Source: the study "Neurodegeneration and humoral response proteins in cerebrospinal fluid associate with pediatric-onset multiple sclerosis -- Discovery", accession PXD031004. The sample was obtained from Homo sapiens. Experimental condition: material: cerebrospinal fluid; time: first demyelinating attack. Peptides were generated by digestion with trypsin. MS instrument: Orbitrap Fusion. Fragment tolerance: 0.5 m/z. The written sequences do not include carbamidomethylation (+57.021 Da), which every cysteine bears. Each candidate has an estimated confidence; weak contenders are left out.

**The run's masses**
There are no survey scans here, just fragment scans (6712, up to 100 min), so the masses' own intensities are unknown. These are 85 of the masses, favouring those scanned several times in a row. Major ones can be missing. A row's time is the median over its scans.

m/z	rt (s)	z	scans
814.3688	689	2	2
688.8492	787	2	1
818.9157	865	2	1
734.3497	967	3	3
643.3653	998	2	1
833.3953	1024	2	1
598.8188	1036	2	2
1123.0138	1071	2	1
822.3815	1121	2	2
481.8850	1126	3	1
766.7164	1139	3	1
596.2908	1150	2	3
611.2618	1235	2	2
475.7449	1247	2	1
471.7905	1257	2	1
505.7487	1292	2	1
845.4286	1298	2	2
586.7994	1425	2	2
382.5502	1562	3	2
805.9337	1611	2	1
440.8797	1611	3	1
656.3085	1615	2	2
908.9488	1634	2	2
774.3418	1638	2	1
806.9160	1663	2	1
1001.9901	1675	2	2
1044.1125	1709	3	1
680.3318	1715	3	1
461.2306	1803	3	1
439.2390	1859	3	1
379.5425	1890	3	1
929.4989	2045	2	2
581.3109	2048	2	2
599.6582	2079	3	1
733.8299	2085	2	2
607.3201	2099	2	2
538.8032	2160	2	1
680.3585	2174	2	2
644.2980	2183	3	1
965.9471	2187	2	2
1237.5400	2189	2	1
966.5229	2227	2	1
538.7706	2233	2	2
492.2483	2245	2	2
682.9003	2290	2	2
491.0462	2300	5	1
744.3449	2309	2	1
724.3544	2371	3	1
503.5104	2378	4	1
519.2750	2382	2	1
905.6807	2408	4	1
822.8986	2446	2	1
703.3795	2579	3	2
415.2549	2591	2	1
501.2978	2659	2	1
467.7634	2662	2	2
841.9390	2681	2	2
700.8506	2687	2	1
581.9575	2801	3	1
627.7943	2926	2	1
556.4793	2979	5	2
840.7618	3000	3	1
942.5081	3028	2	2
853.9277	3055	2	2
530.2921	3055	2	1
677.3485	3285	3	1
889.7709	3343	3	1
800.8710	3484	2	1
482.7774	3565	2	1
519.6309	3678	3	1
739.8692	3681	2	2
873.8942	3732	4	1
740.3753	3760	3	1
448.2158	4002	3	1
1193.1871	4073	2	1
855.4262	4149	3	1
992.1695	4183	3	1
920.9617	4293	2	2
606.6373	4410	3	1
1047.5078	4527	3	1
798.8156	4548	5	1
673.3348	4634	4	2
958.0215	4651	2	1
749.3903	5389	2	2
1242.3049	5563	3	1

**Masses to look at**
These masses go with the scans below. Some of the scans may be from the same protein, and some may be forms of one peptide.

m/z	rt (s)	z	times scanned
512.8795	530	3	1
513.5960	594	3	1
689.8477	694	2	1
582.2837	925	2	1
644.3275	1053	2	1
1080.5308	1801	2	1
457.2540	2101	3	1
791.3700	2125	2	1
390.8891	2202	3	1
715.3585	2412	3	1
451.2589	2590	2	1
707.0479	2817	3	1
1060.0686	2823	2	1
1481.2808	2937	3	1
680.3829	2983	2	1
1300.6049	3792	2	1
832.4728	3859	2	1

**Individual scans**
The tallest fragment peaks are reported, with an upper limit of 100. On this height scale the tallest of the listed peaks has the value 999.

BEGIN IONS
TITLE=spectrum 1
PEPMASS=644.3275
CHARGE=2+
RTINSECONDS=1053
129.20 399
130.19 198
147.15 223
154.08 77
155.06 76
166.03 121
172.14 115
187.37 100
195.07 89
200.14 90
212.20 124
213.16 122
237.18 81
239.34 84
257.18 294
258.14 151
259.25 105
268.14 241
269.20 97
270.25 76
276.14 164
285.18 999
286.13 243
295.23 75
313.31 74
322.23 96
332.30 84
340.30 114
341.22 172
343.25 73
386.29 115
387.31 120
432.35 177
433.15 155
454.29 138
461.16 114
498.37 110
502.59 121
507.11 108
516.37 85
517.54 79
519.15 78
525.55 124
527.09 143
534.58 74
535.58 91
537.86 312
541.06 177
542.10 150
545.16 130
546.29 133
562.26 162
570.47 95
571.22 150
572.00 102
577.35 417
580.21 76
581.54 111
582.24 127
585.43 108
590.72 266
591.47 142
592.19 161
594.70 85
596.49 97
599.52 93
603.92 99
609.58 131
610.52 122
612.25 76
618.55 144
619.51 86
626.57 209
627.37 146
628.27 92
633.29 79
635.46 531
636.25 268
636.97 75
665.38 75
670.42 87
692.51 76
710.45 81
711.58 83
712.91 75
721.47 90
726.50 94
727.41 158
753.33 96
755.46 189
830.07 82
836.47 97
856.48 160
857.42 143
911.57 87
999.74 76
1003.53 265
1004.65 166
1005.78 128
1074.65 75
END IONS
Candidate sequences:
1. FHFTHTIQQ[+0.9840]K (75%)
2. FHFTHTIQ[+0.9840]QK (25%)
The peaks do not settle the modification site.
Fragment ions (top candidate):
147.15: y1
276.14: y2
755.46: y6
856.48: y7
1003.53: y8
285.18: b2
432.35: b3
670.42: b5
129.20: y1-18
257.18: a2
635.46: precursor-18(2+)
1004.65: y8+i

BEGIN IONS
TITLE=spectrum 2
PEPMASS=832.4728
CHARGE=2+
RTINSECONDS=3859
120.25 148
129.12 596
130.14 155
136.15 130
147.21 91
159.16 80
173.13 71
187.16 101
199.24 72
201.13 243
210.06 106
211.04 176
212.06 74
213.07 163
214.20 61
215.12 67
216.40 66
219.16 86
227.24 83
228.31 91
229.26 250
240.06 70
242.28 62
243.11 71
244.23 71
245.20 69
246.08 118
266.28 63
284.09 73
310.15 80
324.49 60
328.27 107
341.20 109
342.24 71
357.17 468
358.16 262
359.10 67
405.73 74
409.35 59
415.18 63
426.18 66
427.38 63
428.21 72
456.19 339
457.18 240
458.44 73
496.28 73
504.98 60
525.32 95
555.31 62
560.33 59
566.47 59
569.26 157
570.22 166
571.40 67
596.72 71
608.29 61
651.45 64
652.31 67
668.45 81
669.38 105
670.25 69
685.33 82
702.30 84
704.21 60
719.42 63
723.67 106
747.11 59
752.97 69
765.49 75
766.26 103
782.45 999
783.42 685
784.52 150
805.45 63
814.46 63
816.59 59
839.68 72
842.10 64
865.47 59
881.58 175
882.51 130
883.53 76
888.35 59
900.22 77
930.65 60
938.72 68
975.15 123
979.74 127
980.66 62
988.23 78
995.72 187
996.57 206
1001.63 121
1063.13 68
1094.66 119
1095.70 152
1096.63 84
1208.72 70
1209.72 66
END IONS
Candidate sequences:
1. DIQ[+0.9840]VIVNVPPTIQAR (45%)
2. DIQVIVNVPPTIQ[+0.9840]AR (30%)
3. DIQVIVN[+0.9840]VPPTIQAR (15%)
The peaks do not settle the modification site.
Fragment ions (top candidate):
246.08: y2
685.33: y6
782.45: y7
881.58: y8
995.72: y9
1094.66: y10
229.26: b2
570.22: b5
669.38: b6
979.74: b9
357.17: y3-17
668.45: y6-17
211.04: b2-18
341.20: b3-17
651.45: b6-18
652.31: b6-17
865.47: b8-17
201.13: a2
766.26: b7-17 or y14-18(2+)
980.66: b9+i

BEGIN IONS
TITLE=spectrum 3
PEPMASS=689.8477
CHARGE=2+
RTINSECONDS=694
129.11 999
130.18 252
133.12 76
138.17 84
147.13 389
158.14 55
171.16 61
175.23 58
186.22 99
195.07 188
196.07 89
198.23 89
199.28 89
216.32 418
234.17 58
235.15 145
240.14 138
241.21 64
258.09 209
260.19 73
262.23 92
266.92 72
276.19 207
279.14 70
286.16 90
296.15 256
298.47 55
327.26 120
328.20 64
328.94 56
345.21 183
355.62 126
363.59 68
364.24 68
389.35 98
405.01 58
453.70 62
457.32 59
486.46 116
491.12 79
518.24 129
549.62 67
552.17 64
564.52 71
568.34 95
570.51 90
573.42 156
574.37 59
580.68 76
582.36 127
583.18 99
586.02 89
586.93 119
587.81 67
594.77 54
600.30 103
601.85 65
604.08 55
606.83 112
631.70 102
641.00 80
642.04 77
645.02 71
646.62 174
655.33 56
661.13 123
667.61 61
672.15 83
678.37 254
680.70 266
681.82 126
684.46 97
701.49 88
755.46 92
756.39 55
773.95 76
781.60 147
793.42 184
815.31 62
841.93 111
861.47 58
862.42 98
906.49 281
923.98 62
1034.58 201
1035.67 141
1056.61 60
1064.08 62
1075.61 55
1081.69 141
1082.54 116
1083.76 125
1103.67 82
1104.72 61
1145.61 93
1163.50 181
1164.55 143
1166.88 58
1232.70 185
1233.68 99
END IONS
Candidate sequences:
1. SKEKLDCELQ[+0.9840]K (99%)
Fragment ions:
147.13: y1
276.19: y2
389.35: y3
518.24: y4
678.37: y5
793.42: y6
906.49: y7
1034.58: y8
1163.50: y9
582.36: y9(2+)
646.62: y10(2+)
216.32: b2
345.21: b3
701.49: b6
861.47: b7
1103.67: b9
1232.70: b10
129.11: y1-18
1145.61: y9-18
198.23: b2-18
327.26: b3-18
568.34: b5-18
684.46: b6-17
1075.61: a9
1035.67: y8+i
1104.72: b9+i
1164.55: y9+i
1233.68: b10+i

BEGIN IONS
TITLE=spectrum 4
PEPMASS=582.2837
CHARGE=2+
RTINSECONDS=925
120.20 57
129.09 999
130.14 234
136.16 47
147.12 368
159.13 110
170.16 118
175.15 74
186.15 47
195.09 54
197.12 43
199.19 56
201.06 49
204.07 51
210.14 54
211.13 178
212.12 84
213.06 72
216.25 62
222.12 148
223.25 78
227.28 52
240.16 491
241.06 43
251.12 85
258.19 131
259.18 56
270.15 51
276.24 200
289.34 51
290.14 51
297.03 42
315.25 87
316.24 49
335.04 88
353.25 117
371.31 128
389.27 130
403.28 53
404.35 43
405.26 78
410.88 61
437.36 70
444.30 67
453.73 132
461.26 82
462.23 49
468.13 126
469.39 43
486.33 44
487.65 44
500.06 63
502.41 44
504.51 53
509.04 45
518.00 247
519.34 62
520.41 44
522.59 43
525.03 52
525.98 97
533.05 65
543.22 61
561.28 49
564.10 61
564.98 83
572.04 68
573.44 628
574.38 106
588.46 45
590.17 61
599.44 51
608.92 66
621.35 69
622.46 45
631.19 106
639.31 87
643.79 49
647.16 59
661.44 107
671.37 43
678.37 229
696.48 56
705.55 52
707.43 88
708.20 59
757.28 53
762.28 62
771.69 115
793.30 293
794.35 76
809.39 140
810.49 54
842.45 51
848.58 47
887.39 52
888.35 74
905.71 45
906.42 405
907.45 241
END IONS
Against scan 3, the neutral mass is about 215.13 Da lighter. Recurring here: that scan's y1, y2, y3, y5, y6 and y7. Shifted by that mass: scan 3's b6 to 486.33 (b4 here).
Candidate sequences:
1. EKLDCELQ[+0.9840]K (99%)
Fragment ions:
147.12: y1
276.24: y2
389.27: y3
678.37: y5
793.30: y6
906.42: y7
453.73: y7(2+)
518.00: y8(2+)
258.19: b2
371.31: b3
486.33: b4
129.09: y1-18
240.16: b2-18
353.25: b3-18
757.28: b6-18
573.44: precursor-18(2+)
794.35: y6+i
907.45: y7+i

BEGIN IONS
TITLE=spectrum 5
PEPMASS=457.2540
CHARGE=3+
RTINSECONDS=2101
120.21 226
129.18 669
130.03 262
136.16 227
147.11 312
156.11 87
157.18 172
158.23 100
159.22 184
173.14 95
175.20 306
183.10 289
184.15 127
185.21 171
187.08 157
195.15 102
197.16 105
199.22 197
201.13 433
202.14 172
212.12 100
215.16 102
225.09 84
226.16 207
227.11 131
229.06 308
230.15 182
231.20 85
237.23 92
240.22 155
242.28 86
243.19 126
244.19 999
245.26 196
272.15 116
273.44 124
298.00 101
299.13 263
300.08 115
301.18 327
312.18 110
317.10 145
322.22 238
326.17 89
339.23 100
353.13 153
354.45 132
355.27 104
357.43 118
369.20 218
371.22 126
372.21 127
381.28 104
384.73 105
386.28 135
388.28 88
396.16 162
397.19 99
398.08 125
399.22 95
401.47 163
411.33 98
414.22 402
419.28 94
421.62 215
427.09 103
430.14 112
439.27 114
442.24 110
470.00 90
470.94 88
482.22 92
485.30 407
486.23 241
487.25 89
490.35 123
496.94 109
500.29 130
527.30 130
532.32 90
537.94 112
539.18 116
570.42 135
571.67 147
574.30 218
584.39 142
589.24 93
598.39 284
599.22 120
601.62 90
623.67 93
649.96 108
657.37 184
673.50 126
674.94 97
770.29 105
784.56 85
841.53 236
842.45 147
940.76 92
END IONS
Candidate sequences:
1. LDNSVAIHYIPK (90%)
Fragment ions:
147.11: y1
244.19: y2
657.37: y5
841.53: y7
229.06: b2
430.14: b4
129.18: y1-18
201.13: a2
357.43: b7(2+) or y3
136.16: Imm-Y
842.45: y7+i

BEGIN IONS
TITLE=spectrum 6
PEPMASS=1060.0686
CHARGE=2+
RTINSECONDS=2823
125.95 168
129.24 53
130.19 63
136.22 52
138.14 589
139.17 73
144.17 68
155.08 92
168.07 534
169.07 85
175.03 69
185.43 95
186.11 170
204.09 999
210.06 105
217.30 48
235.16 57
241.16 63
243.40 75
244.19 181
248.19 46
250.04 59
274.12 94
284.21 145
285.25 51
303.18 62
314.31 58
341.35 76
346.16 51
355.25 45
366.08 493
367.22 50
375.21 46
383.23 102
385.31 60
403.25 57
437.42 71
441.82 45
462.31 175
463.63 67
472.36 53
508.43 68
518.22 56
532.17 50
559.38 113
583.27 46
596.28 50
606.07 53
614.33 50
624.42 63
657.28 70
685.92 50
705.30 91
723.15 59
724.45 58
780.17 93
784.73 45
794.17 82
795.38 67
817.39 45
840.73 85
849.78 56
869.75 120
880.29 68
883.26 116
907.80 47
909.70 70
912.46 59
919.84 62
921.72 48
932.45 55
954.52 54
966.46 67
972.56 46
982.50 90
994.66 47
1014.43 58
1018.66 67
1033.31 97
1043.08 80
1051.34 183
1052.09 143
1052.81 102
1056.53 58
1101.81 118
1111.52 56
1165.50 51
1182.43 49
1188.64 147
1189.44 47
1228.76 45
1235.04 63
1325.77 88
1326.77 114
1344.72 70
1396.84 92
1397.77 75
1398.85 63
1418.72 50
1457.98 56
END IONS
Candidate sequences:
1. GPEVQLVAHSPWLKDSLSR (99%)
Fragment ions:
175.03: y1
375.21: y3
462.31: y4
705.30: y6
1101.81: y9
1188.64: y10
1325.77: y11
155.08: b2
284.21: b3
383.23: b4
624.42: b6
1018.66: b10
244.19: y2-18
559.38: y5-18
138.14: b2-17
355.25: a4
1396.84: y12 or b13-18
1051.34: precursor-18(2+)
1189.44: y10+i

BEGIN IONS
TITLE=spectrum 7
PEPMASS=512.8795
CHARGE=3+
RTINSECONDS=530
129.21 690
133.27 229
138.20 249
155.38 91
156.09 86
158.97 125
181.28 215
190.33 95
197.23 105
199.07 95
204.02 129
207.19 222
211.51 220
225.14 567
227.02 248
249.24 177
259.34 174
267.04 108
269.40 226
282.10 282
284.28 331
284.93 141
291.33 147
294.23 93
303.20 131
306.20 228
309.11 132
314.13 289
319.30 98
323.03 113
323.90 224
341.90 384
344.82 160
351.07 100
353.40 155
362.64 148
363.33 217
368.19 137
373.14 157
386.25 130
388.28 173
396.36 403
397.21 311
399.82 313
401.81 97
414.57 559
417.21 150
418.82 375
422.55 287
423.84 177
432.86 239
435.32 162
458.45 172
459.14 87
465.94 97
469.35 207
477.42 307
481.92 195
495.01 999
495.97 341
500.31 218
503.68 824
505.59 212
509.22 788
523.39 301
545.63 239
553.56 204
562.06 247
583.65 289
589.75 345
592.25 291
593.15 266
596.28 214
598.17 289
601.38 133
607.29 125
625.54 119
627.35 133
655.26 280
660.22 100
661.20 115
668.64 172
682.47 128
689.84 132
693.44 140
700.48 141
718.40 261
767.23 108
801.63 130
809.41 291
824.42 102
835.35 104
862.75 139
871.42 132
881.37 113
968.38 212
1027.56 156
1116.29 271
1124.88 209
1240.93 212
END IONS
Candidate sequences:
1. SNVGTSGDHDDSAM[+15.9949]K (90%)
Fragment ions:
294.23: y2
284.28: y5(2+)
341.90: y6(2+)
459.14: b5
718.40: b8
129.21: y1-18

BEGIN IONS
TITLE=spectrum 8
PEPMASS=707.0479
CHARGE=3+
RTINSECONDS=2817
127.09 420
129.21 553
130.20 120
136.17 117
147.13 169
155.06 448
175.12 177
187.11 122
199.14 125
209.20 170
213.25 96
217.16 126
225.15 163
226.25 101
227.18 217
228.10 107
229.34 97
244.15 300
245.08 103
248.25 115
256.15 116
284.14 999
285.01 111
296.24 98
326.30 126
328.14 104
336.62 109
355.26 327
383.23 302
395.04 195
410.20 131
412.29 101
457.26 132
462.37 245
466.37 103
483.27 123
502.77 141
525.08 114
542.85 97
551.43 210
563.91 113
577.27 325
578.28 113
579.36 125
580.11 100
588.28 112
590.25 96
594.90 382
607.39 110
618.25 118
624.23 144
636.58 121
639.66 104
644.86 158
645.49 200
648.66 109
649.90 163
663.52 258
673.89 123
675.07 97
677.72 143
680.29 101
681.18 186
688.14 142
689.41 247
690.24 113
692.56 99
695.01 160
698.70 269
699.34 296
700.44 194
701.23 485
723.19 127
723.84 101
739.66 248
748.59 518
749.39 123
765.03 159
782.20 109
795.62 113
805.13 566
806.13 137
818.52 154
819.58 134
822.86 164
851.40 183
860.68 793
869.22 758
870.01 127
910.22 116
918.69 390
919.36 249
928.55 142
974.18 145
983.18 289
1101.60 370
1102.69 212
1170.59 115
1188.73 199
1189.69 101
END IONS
Same neutral mass as scan 6, at another charge and at about the same time. Shared peaks include scan 6's b2, b3, b4, y1, y4, y9 and y10.
Candidate sequences:
1. GPEVQLVAHSPWLKDSLSR (99%)
Fragment ions:
175.12: y1
462.37: y4
577.27: y5
818.52: y7
1101.60: y9
551.43: y9(2+)
1188.73: y10
594.90: y10(2+)
663.52: y11(2+)
748.59: y13(2+)
805.13: y14(2+)
869.22: y15(2+)
918.69: y16(2+)
983.18: y17(2+)
155.06: b2
284.14: b3
383.23: b4
244.15: y2-18
127.09: a2
256.15: a3
483.27: a5
466.37: b9(2+) or y12(3+)
701.23: precursor-18(3+)
578.28: y5+i
1102.69: y9+i
1189.69: y10+i

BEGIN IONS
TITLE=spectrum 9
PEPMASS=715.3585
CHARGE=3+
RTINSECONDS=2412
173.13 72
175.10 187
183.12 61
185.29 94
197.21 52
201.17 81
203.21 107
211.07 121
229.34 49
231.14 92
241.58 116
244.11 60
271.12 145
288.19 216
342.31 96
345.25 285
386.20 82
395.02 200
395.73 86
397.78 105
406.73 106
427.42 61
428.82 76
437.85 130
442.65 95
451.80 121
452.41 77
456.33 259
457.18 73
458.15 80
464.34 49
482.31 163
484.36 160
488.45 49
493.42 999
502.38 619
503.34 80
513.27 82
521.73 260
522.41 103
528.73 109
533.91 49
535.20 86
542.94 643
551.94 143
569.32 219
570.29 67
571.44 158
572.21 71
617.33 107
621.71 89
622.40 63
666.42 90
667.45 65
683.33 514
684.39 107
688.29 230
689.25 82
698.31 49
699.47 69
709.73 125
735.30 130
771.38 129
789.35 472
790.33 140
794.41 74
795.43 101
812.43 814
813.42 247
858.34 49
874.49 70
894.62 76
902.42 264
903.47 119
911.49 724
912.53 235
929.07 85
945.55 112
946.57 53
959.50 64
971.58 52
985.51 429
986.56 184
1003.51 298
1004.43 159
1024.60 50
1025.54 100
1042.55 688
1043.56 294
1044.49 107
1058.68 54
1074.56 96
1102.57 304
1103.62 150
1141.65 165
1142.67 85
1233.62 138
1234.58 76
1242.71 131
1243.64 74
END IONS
Candidate sequences:
1. MRPSTDTITVMVENSHGLR (99%)
Fragment ions:
175.10: y1
345.25: y3
173.13: y3(2+)
482.31: y4
569.32: y5
683.33: y6
812.43: y7
406.73: y7(2+)
911.49: y8
456.33: y8(2+)
1042.55: y9
521.73: y9(2+)
1141.65: y10
571.44: y10(2+)
1242.71: y11
688.29: b6
789.35: b7
902.42: b8
451.80: b8(2+)
1003.51: b9
502.38: b9(2+)
1102.57: b10
551.94: b10(2+)
1233.62: b11
617.33: b11(2+)
985.51: b18(2+)
464.34: y4-18
794.41: y7-18
795.43: y7-17
1024.60: y9-18
1025.54: y9-17
771.38: b7-18
493.42: b9-18(2+)
542.94: b10-18(2+)
874.49: a8
271.12: b2-17 or y2-17
288.19: y2 or b2
342.31: y6(2+) or y9-18(3+)
929.07: b17(2+) or y17(2+)
570.29: y5+i
684.39: y6+i
689.25: b6+i
790.33: b7+i
813.42: y7+i
903.47: b8+i
912.53: y8+i
1004.43: b9+i
1043.56: y9+i
1103.62: b10+i
1142.67: y10+i
1234.58: b11+i
1243.64: y11+i

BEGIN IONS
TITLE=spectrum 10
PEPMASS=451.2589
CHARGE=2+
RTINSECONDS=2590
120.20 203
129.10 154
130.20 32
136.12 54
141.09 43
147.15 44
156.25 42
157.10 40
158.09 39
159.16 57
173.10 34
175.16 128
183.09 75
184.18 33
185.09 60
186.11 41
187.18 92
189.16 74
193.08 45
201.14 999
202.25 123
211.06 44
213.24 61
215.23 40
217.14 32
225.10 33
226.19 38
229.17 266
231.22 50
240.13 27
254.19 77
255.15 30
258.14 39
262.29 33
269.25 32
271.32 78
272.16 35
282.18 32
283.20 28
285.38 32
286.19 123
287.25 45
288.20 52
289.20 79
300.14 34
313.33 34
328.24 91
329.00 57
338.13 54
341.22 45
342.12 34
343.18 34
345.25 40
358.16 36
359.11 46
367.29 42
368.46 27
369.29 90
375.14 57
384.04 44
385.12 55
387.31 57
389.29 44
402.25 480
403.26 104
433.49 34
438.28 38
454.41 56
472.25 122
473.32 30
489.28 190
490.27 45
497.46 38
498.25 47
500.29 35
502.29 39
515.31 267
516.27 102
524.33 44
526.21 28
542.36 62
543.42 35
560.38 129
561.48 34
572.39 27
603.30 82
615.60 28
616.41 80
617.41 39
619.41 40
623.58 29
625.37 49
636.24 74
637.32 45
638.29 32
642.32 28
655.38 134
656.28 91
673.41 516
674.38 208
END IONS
Candidate sequences:
1. DLGTLGGRI (99%)
Fragment ions:
288.20: y2
345.25: y3
402.25: y4
515.31: y5
616.41: y6
673.41: y7
229.17: b2
286.19: b3
500.29: b5
655.38: y7-18
369.29: b4-18
201.14: a2
472.25: a5
328.24: y3-17 or y7-18(2+)
403.26: y4+i
516.27: y5+i
617.41: y6+i
674.38: y7+i

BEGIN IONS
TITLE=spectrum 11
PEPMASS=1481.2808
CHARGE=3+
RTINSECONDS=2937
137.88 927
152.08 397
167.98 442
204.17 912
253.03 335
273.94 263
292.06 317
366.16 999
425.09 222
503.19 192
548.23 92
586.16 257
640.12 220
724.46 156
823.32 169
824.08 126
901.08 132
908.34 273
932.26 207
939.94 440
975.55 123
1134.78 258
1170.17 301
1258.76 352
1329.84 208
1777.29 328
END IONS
Candidate sequences:
1. NVEDNCRLFPNKDQQNSDTDSFGDACDNCPNVPNNDQK (60%)
Fragment ions:
253.03: y4(2+)
823.32: y14(2+)
1134.78: y20(2+)
1777.29: y31(2+)

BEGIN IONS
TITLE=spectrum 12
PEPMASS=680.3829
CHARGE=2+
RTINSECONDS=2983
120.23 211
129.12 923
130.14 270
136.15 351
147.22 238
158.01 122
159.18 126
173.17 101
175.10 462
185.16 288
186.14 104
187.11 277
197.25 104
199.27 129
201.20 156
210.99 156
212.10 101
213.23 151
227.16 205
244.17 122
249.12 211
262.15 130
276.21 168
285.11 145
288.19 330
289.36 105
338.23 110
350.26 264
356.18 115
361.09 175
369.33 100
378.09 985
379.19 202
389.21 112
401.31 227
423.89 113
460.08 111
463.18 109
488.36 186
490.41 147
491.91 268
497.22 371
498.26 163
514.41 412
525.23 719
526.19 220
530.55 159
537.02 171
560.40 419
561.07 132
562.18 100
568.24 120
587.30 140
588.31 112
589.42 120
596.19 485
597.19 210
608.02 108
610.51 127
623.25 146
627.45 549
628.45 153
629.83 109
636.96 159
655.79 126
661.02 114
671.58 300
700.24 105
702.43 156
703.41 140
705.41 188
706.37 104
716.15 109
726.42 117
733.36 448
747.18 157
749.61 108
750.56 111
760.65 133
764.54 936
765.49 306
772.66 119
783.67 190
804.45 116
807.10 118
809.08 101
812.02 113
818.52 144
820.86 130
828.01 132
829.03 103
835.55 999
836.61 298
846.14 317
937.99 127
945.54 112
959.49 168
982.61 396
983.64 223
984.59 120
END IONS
Candidate sequences:
1. EGTIIRLSDVTR (98%)
Fragment ions:
175.10: y1
276.21: y2
490.41: y4
959.49: y8
187.11: b2
288.19: b3
401.31: b4
514.41: b5
159.18: a2
671.58: precursor-18(2+)

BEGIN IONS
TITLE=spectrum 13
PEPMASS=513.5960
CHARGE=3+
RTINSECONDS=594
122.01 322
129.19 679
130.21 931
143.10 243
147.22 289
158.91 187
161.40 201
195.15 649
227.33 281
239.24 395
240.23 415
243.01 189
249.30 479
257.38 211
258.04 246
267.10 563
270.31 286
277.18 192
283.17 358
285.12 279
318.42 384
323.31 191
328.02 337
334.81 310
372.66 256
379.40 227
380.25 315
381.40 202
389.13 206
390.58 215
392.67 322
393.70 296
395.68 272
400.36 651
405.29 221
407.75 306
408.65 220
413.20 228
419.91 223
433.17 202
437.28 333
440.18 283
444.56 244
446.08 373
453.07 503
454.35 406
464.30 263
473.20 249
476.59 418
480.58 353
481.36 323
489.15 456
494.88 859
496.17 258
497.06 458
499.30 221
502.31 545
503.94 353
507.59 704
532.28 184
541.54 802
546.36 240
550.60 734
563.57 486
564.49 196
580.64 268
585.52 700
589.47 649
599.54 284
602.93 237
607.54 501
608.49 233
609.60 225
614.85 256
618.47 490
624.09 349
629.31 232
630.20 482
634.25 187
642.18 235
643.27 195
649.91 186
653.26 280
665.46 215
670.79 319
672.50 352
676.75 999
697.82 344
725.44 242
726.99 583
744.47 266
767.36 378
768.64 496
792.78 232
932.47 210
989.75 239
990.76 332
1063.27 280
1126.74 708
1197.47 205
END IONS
Candidate sequences:
1. GHLRPSFHGHHEK (99%)
Fragment ions:
147.22: y1
413.20: y3
550.60: y4
607.54: y5
744.47: y6
195.15: b2
464.30: b4
932.47: b8
989.75: b9
1126.74: b10
129.19: y1-18
608.49: y5+i

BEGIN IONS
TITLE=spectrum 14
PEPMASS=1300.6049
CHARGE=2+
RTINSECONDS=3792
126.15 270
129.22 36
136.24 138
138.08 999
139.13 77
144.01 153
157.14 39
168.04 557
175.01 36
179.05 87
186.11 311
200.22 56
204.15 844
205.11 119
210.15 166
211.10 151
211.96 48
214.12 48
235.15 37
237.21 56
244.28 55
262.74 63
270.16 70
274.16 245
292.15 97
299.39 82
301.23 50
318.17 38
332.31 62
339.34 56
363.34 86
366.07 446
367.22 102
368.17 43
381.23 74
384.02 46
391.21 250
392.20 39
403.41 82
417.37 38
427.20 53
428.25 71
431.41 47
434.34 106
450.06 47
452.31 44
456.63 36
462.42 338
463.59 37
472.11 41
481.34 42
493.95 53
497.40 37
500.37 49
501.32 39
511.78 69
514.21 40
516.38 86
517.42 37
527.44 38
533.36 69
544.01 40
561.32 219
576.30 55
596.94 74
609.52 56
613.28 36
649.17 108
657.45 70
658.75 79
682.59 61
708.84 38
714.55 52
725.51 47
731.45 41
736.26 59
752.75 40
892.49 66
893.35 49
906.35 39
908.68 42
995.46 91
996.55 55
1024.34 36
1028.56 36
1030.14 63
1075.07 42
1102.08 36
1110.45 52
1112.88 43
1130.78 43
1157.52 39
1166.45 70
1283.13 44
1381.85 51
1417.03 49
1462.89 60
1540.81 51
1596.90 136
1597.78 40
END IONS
Candidate sequences:
1. VYQAVTDDLPAAFVDGTTSGGDSDAK (90%)
Fragment ions:
649.17: y7
736.26: y8
995.46: y11
1110.45: y12
391.21: b3
462.42: b4
561.32: b5
892.49: b8
200.22: y2-18
235.15: a2
363.34: a3
434.34: a4
533.36: a5
136.24: Imm-Y
392.20: b3+i
463.59: b4+i
893.35: b8+i
996.55: y11+i

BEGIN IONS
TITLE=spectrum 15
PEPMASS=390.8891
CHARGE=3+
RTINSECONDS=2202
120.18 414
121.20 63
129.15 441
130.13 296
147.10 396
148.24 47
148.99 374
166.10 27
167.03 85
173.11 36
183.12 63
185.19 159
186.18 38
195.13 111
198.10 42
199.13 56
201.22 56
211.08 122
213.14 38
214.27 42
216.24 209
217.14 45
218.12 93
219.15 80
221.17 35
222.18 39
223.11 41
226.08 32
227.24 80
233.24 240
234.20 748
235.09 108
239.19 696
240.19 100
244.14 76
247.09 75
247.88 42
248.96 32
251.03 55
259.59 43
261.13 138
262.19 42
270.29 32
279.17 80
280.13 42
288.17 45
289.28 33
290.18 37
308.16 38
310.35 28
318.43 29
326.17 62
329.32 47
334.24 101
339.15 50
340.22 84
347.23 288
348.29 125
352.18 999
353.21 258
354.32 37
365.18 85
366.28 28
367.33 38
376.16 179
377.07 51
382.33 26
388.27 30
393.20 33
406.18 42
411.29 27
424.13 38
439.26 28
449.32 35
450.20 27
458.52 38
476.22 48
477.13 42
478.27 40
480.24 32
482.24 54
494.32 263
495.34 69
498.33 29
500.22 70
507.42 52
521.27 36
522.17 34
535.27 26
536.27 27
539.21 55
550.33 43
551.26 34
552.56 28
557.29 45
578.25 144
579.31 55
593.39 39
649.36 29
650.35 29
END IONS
Candidate sequences:
1. THLPEVFLSK (90%)
2. AGKYTVSVFAK (5%)
More than one sequence is compatible with the scan.
Fragment ions (top candidate):
147.10: y1
234.20: y2
347.23: y3
494.32: y4
593.39: y5
239.19: b2
352.18: b3
449.32: b4
578.25: b5
129.15: y1-18
334.24: b3-18
211.08: a2
120.18: Imm-F
353.21: b3+i
495.34: y4+i
579.31: b5+i

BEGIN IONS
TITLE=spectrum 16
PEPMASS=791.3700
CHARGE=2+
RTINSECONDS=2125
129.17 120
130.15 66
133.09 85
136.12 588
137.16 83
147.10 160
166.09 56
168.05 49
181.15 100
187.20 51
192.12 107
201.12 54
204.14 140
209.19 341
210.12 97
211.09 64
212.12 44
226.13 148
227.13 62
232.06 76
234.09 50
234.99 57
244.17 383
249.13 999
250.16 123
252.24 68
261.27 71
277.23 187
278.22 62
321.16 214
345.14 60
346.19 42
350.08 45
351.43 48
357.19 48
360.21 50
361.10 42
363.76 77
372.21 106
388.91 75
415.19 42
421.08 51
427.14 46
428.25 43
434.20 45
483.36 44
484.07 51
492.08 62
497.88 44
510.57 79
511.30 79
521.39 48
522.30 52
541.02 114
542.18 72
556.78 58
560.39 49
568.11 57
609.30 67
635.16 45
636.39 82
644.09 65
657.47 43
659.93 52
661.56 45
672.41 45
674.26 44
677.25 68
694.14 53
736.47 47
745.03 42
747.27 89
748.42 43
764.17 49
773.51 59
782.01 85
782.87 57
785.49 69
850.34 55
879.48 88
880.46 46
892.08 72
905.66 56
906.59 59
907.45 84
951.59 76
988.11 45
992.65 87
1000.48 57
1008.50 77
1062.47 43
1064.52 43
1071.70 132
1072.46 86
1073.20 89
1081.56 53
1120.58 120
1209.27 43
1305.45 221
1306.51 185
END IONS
Candidate sequences:
1. ENCNGKM[+15.9949]ATLSVGGK (99%)
Fragment ions:
147.10: y1
204.14: y2
261.27: y3
360.21: y4
560.39: y6
879.48: y9
1064.52: y11
244.17: b2
850.34: b7
129.17: y1-18
187.20: y2-17
226.13: b2-18
880.46: y9+i

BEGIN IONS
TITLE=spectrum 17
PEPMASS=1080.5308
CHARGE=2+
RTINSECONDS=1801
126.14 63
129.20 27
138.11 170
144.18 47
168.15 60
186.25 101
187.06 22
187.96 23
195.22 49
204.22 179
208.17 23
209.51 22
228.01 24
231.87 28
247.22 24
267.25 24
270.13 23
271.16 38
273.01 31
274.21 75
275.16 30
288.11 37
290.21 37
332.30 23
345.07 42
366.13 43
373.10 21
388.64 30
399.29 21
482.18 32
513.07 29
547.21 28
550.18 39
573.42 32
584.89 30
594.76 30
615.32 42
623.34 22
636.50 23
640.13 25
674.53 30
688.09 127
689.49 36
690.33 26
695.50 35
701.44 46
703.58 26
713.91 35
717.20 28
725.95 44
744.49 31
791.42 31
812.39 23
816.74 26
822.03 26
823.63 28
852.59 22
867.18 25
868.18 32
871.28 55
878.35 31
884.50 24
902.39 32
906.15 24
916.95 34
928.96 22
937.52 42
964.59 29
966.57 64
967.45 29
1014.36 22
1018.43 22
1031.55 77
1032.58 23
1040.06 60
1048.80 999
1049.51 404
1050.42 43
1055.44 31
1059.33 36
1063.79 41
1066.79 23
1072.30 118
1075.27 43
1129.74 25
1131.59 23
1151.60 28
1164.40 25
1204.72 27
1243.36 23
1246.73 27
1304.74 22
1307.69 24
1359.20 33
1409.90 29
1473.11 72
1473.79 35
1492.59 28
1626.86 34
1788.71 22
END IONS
Relative to scan 9, this peptide measures about 15.99 Da heavier. Shared peaks include that scan's b6, b8, y3, y4 and y7.
Candidate sequences:
1. MRPSTDTITVM[+15.9949]VENSHGLR (90%)
Fragment ions:
345.07: y3
482.18: y4
812.39: y7
688.09: b6
902.39: b8
1072.30: precursor-17(2+)

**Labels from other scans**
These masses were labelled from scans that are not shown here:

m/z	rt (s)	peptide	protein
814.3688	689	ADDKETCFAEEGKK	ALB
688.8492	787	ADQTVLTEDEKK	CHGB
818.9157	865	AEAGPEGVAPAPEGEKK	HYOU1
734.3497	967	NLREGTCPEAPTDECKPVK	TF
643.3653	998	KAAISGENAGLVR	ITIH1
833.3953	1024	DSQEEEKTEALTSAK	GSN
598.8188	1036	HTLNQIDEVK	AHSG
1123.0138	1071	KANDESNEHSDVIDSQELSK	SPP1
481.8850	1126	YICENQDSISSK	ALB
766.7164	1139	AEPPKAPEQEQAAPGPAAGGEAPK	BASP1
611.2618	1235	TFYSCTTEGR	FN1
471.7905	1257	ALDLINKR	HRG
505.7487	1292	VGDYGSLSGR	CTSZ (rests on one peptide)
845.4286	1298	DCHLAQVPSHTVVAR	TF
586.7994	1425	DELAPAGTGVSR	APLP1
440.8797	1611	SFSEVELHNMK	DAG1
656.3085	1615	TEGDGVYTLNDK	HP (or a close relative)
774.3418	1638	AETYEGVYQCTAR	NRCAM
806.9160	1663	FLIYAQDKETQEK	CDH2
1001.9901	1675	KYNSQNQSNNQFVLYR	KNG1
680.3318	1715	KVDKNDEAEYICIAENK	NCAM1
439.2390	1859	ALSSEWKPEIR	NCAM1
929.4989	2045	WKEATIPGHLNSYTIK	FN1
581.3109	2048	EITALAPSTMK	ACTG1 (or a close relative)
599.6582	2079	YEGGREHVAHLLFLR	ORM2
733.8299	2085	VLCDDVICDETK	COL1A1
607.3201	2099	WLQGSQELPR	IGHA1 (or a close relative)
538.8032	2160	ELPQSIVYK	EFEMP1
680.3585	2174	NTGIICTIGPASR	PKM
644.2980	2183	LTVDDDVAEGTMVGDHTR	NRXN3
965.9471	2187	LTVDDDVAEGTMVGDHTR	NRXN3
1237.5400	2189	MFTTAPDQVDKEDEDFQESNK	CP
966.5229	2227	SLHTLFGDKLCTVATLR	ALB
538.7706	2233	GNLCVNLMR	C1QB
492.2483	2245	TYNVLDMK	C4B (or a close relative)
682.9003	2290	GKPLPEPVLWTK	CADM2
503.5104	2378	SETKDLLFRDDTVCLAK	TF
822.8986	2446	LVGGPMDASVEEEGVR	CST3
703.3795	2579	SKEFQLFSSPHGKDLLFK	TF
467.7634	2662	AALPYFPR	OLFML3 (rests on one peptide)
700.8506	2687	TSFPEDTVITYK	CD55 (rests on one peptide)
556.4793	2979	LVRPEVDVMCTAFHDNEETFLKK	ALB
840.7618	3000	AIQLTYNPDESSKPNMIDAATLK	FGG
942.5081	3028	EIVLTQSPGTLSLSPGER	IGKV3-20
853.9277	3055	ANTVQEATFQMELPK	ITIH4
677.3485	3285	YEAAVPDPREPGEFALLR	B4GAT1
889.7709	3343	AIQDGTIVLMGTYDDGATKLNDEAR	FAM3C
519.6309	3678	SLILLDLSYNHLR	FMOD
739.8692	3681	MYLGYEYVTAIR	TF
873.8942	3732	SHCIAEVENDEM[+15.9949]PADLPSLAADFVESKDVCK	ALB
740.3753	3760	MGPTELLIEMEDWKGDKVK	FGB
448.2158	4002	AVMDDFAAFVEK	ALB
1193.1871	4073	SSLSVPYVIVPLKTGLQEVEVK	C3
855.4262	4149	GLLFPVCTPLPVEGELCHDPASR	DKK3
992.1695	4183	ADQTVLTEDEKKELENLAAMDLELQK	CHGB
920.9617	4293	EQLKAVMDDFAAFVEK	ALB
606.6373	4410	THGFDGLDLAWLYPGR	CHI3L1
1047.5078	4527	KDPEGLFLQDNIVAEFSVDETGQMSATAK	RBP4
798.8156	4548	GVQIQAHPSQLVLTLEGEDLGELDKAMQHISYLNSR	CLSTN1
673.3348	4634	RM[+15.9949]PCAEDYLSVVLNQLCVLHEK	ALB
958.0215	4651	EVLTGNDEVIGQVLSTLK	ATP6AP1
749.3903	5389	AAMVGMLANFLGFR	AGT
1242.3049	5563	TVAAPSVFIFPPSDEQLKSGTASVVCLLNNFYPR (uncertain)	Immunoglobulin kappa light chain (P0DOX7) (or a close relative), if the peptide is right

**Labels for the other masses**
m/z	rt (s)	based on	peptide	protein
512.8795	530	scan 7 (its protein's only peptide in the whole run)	SNVGTSGDHDDSAM[+15.9949]K	POTEE (or a close relative) (rests on one peptide)
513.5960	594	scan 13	GHLRPSFHGHHEK	CDH11
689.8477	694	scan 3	SKEKLDCELQ[+0.9840]K	CLSTN1
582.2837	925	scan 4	EKLDCELQ[+0.9840]K	CLSTN1
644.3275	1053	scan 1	FHFTHTIQQ[+0.9840]K (site uncertain)	NFASC
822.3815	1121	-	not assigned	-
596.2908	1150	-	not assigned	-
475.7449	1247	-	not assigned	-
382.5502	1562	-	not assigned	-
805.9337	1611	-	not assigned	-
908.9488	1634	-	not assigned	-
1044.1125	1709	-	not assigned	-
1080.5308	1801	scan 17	MRPSTDTITVM[+15.9949]VENSHGLR	C4B (or a close relative)
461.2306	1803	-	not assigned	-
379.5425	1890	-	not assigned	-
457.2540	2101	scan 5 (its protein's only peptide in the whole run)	LDNSVAIHYIPK	TMEM132D (rests on one peptide)
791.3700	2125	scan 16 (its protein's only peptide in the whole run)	ENCNGKM[+15.9949]ATLSVGGK	MRPL3 (rests on one peptide)
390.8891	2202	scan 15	THLPEVFLSK	GC
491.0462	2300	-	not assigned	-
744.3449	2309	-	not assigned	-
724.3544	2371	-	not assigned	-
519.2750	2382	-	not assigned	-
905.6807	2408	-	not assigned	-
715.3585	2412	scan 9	MRPSTDTITVMVENSHGLR	C4B (or a close relative)
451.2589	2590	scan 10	DLGTLGGRI	a variant or close relative of PIK3IP1
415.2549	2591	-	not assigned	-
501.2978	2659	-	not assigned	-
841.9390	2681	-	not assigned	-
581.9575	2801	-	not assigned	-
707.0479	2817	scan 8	GPEVQLVAHSPWLKDSLSR	C4B (or a close relative)
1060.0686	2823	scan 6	GPEVQLVAHSPWLKDSLSR	C4B (or a close relative)
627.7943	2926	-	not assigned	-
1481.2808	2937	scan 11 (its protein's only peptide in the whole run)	NVEDNCRLFPNKDQQNSDTDSFGDACDNCPNVPNNDQK (uncertain)	THBS3, if the peptide is right (rests on one peptide)
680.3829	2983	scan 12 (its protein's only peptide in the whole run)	EGTIIRLSDVTR	RBM33 (rests on one peptide)
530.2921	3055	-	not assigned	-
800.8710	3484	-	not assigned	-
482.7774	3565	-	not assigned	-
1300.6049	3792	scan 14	VYQAVTDDLPAAFVDGTTSGGDSDAK	RGMB
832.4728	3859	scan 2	DIQ[+0.9840]VIVNVPPTIQAR (site uncertain)	NCAM1

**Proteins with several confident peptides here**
- Scans 3 and 4: 2 peptides of Calsyntenin-1 (CLSTN1, O94985). These scans cover residues 112-122 of its 981 residues.
- Scans 6, 8, 9 and 17: 2 peptides of Complement C4-B (C4B, P0C0L5). These scans cover residues 105-123 and 167-185 of its 1744 residues. Each could also come from a close relative.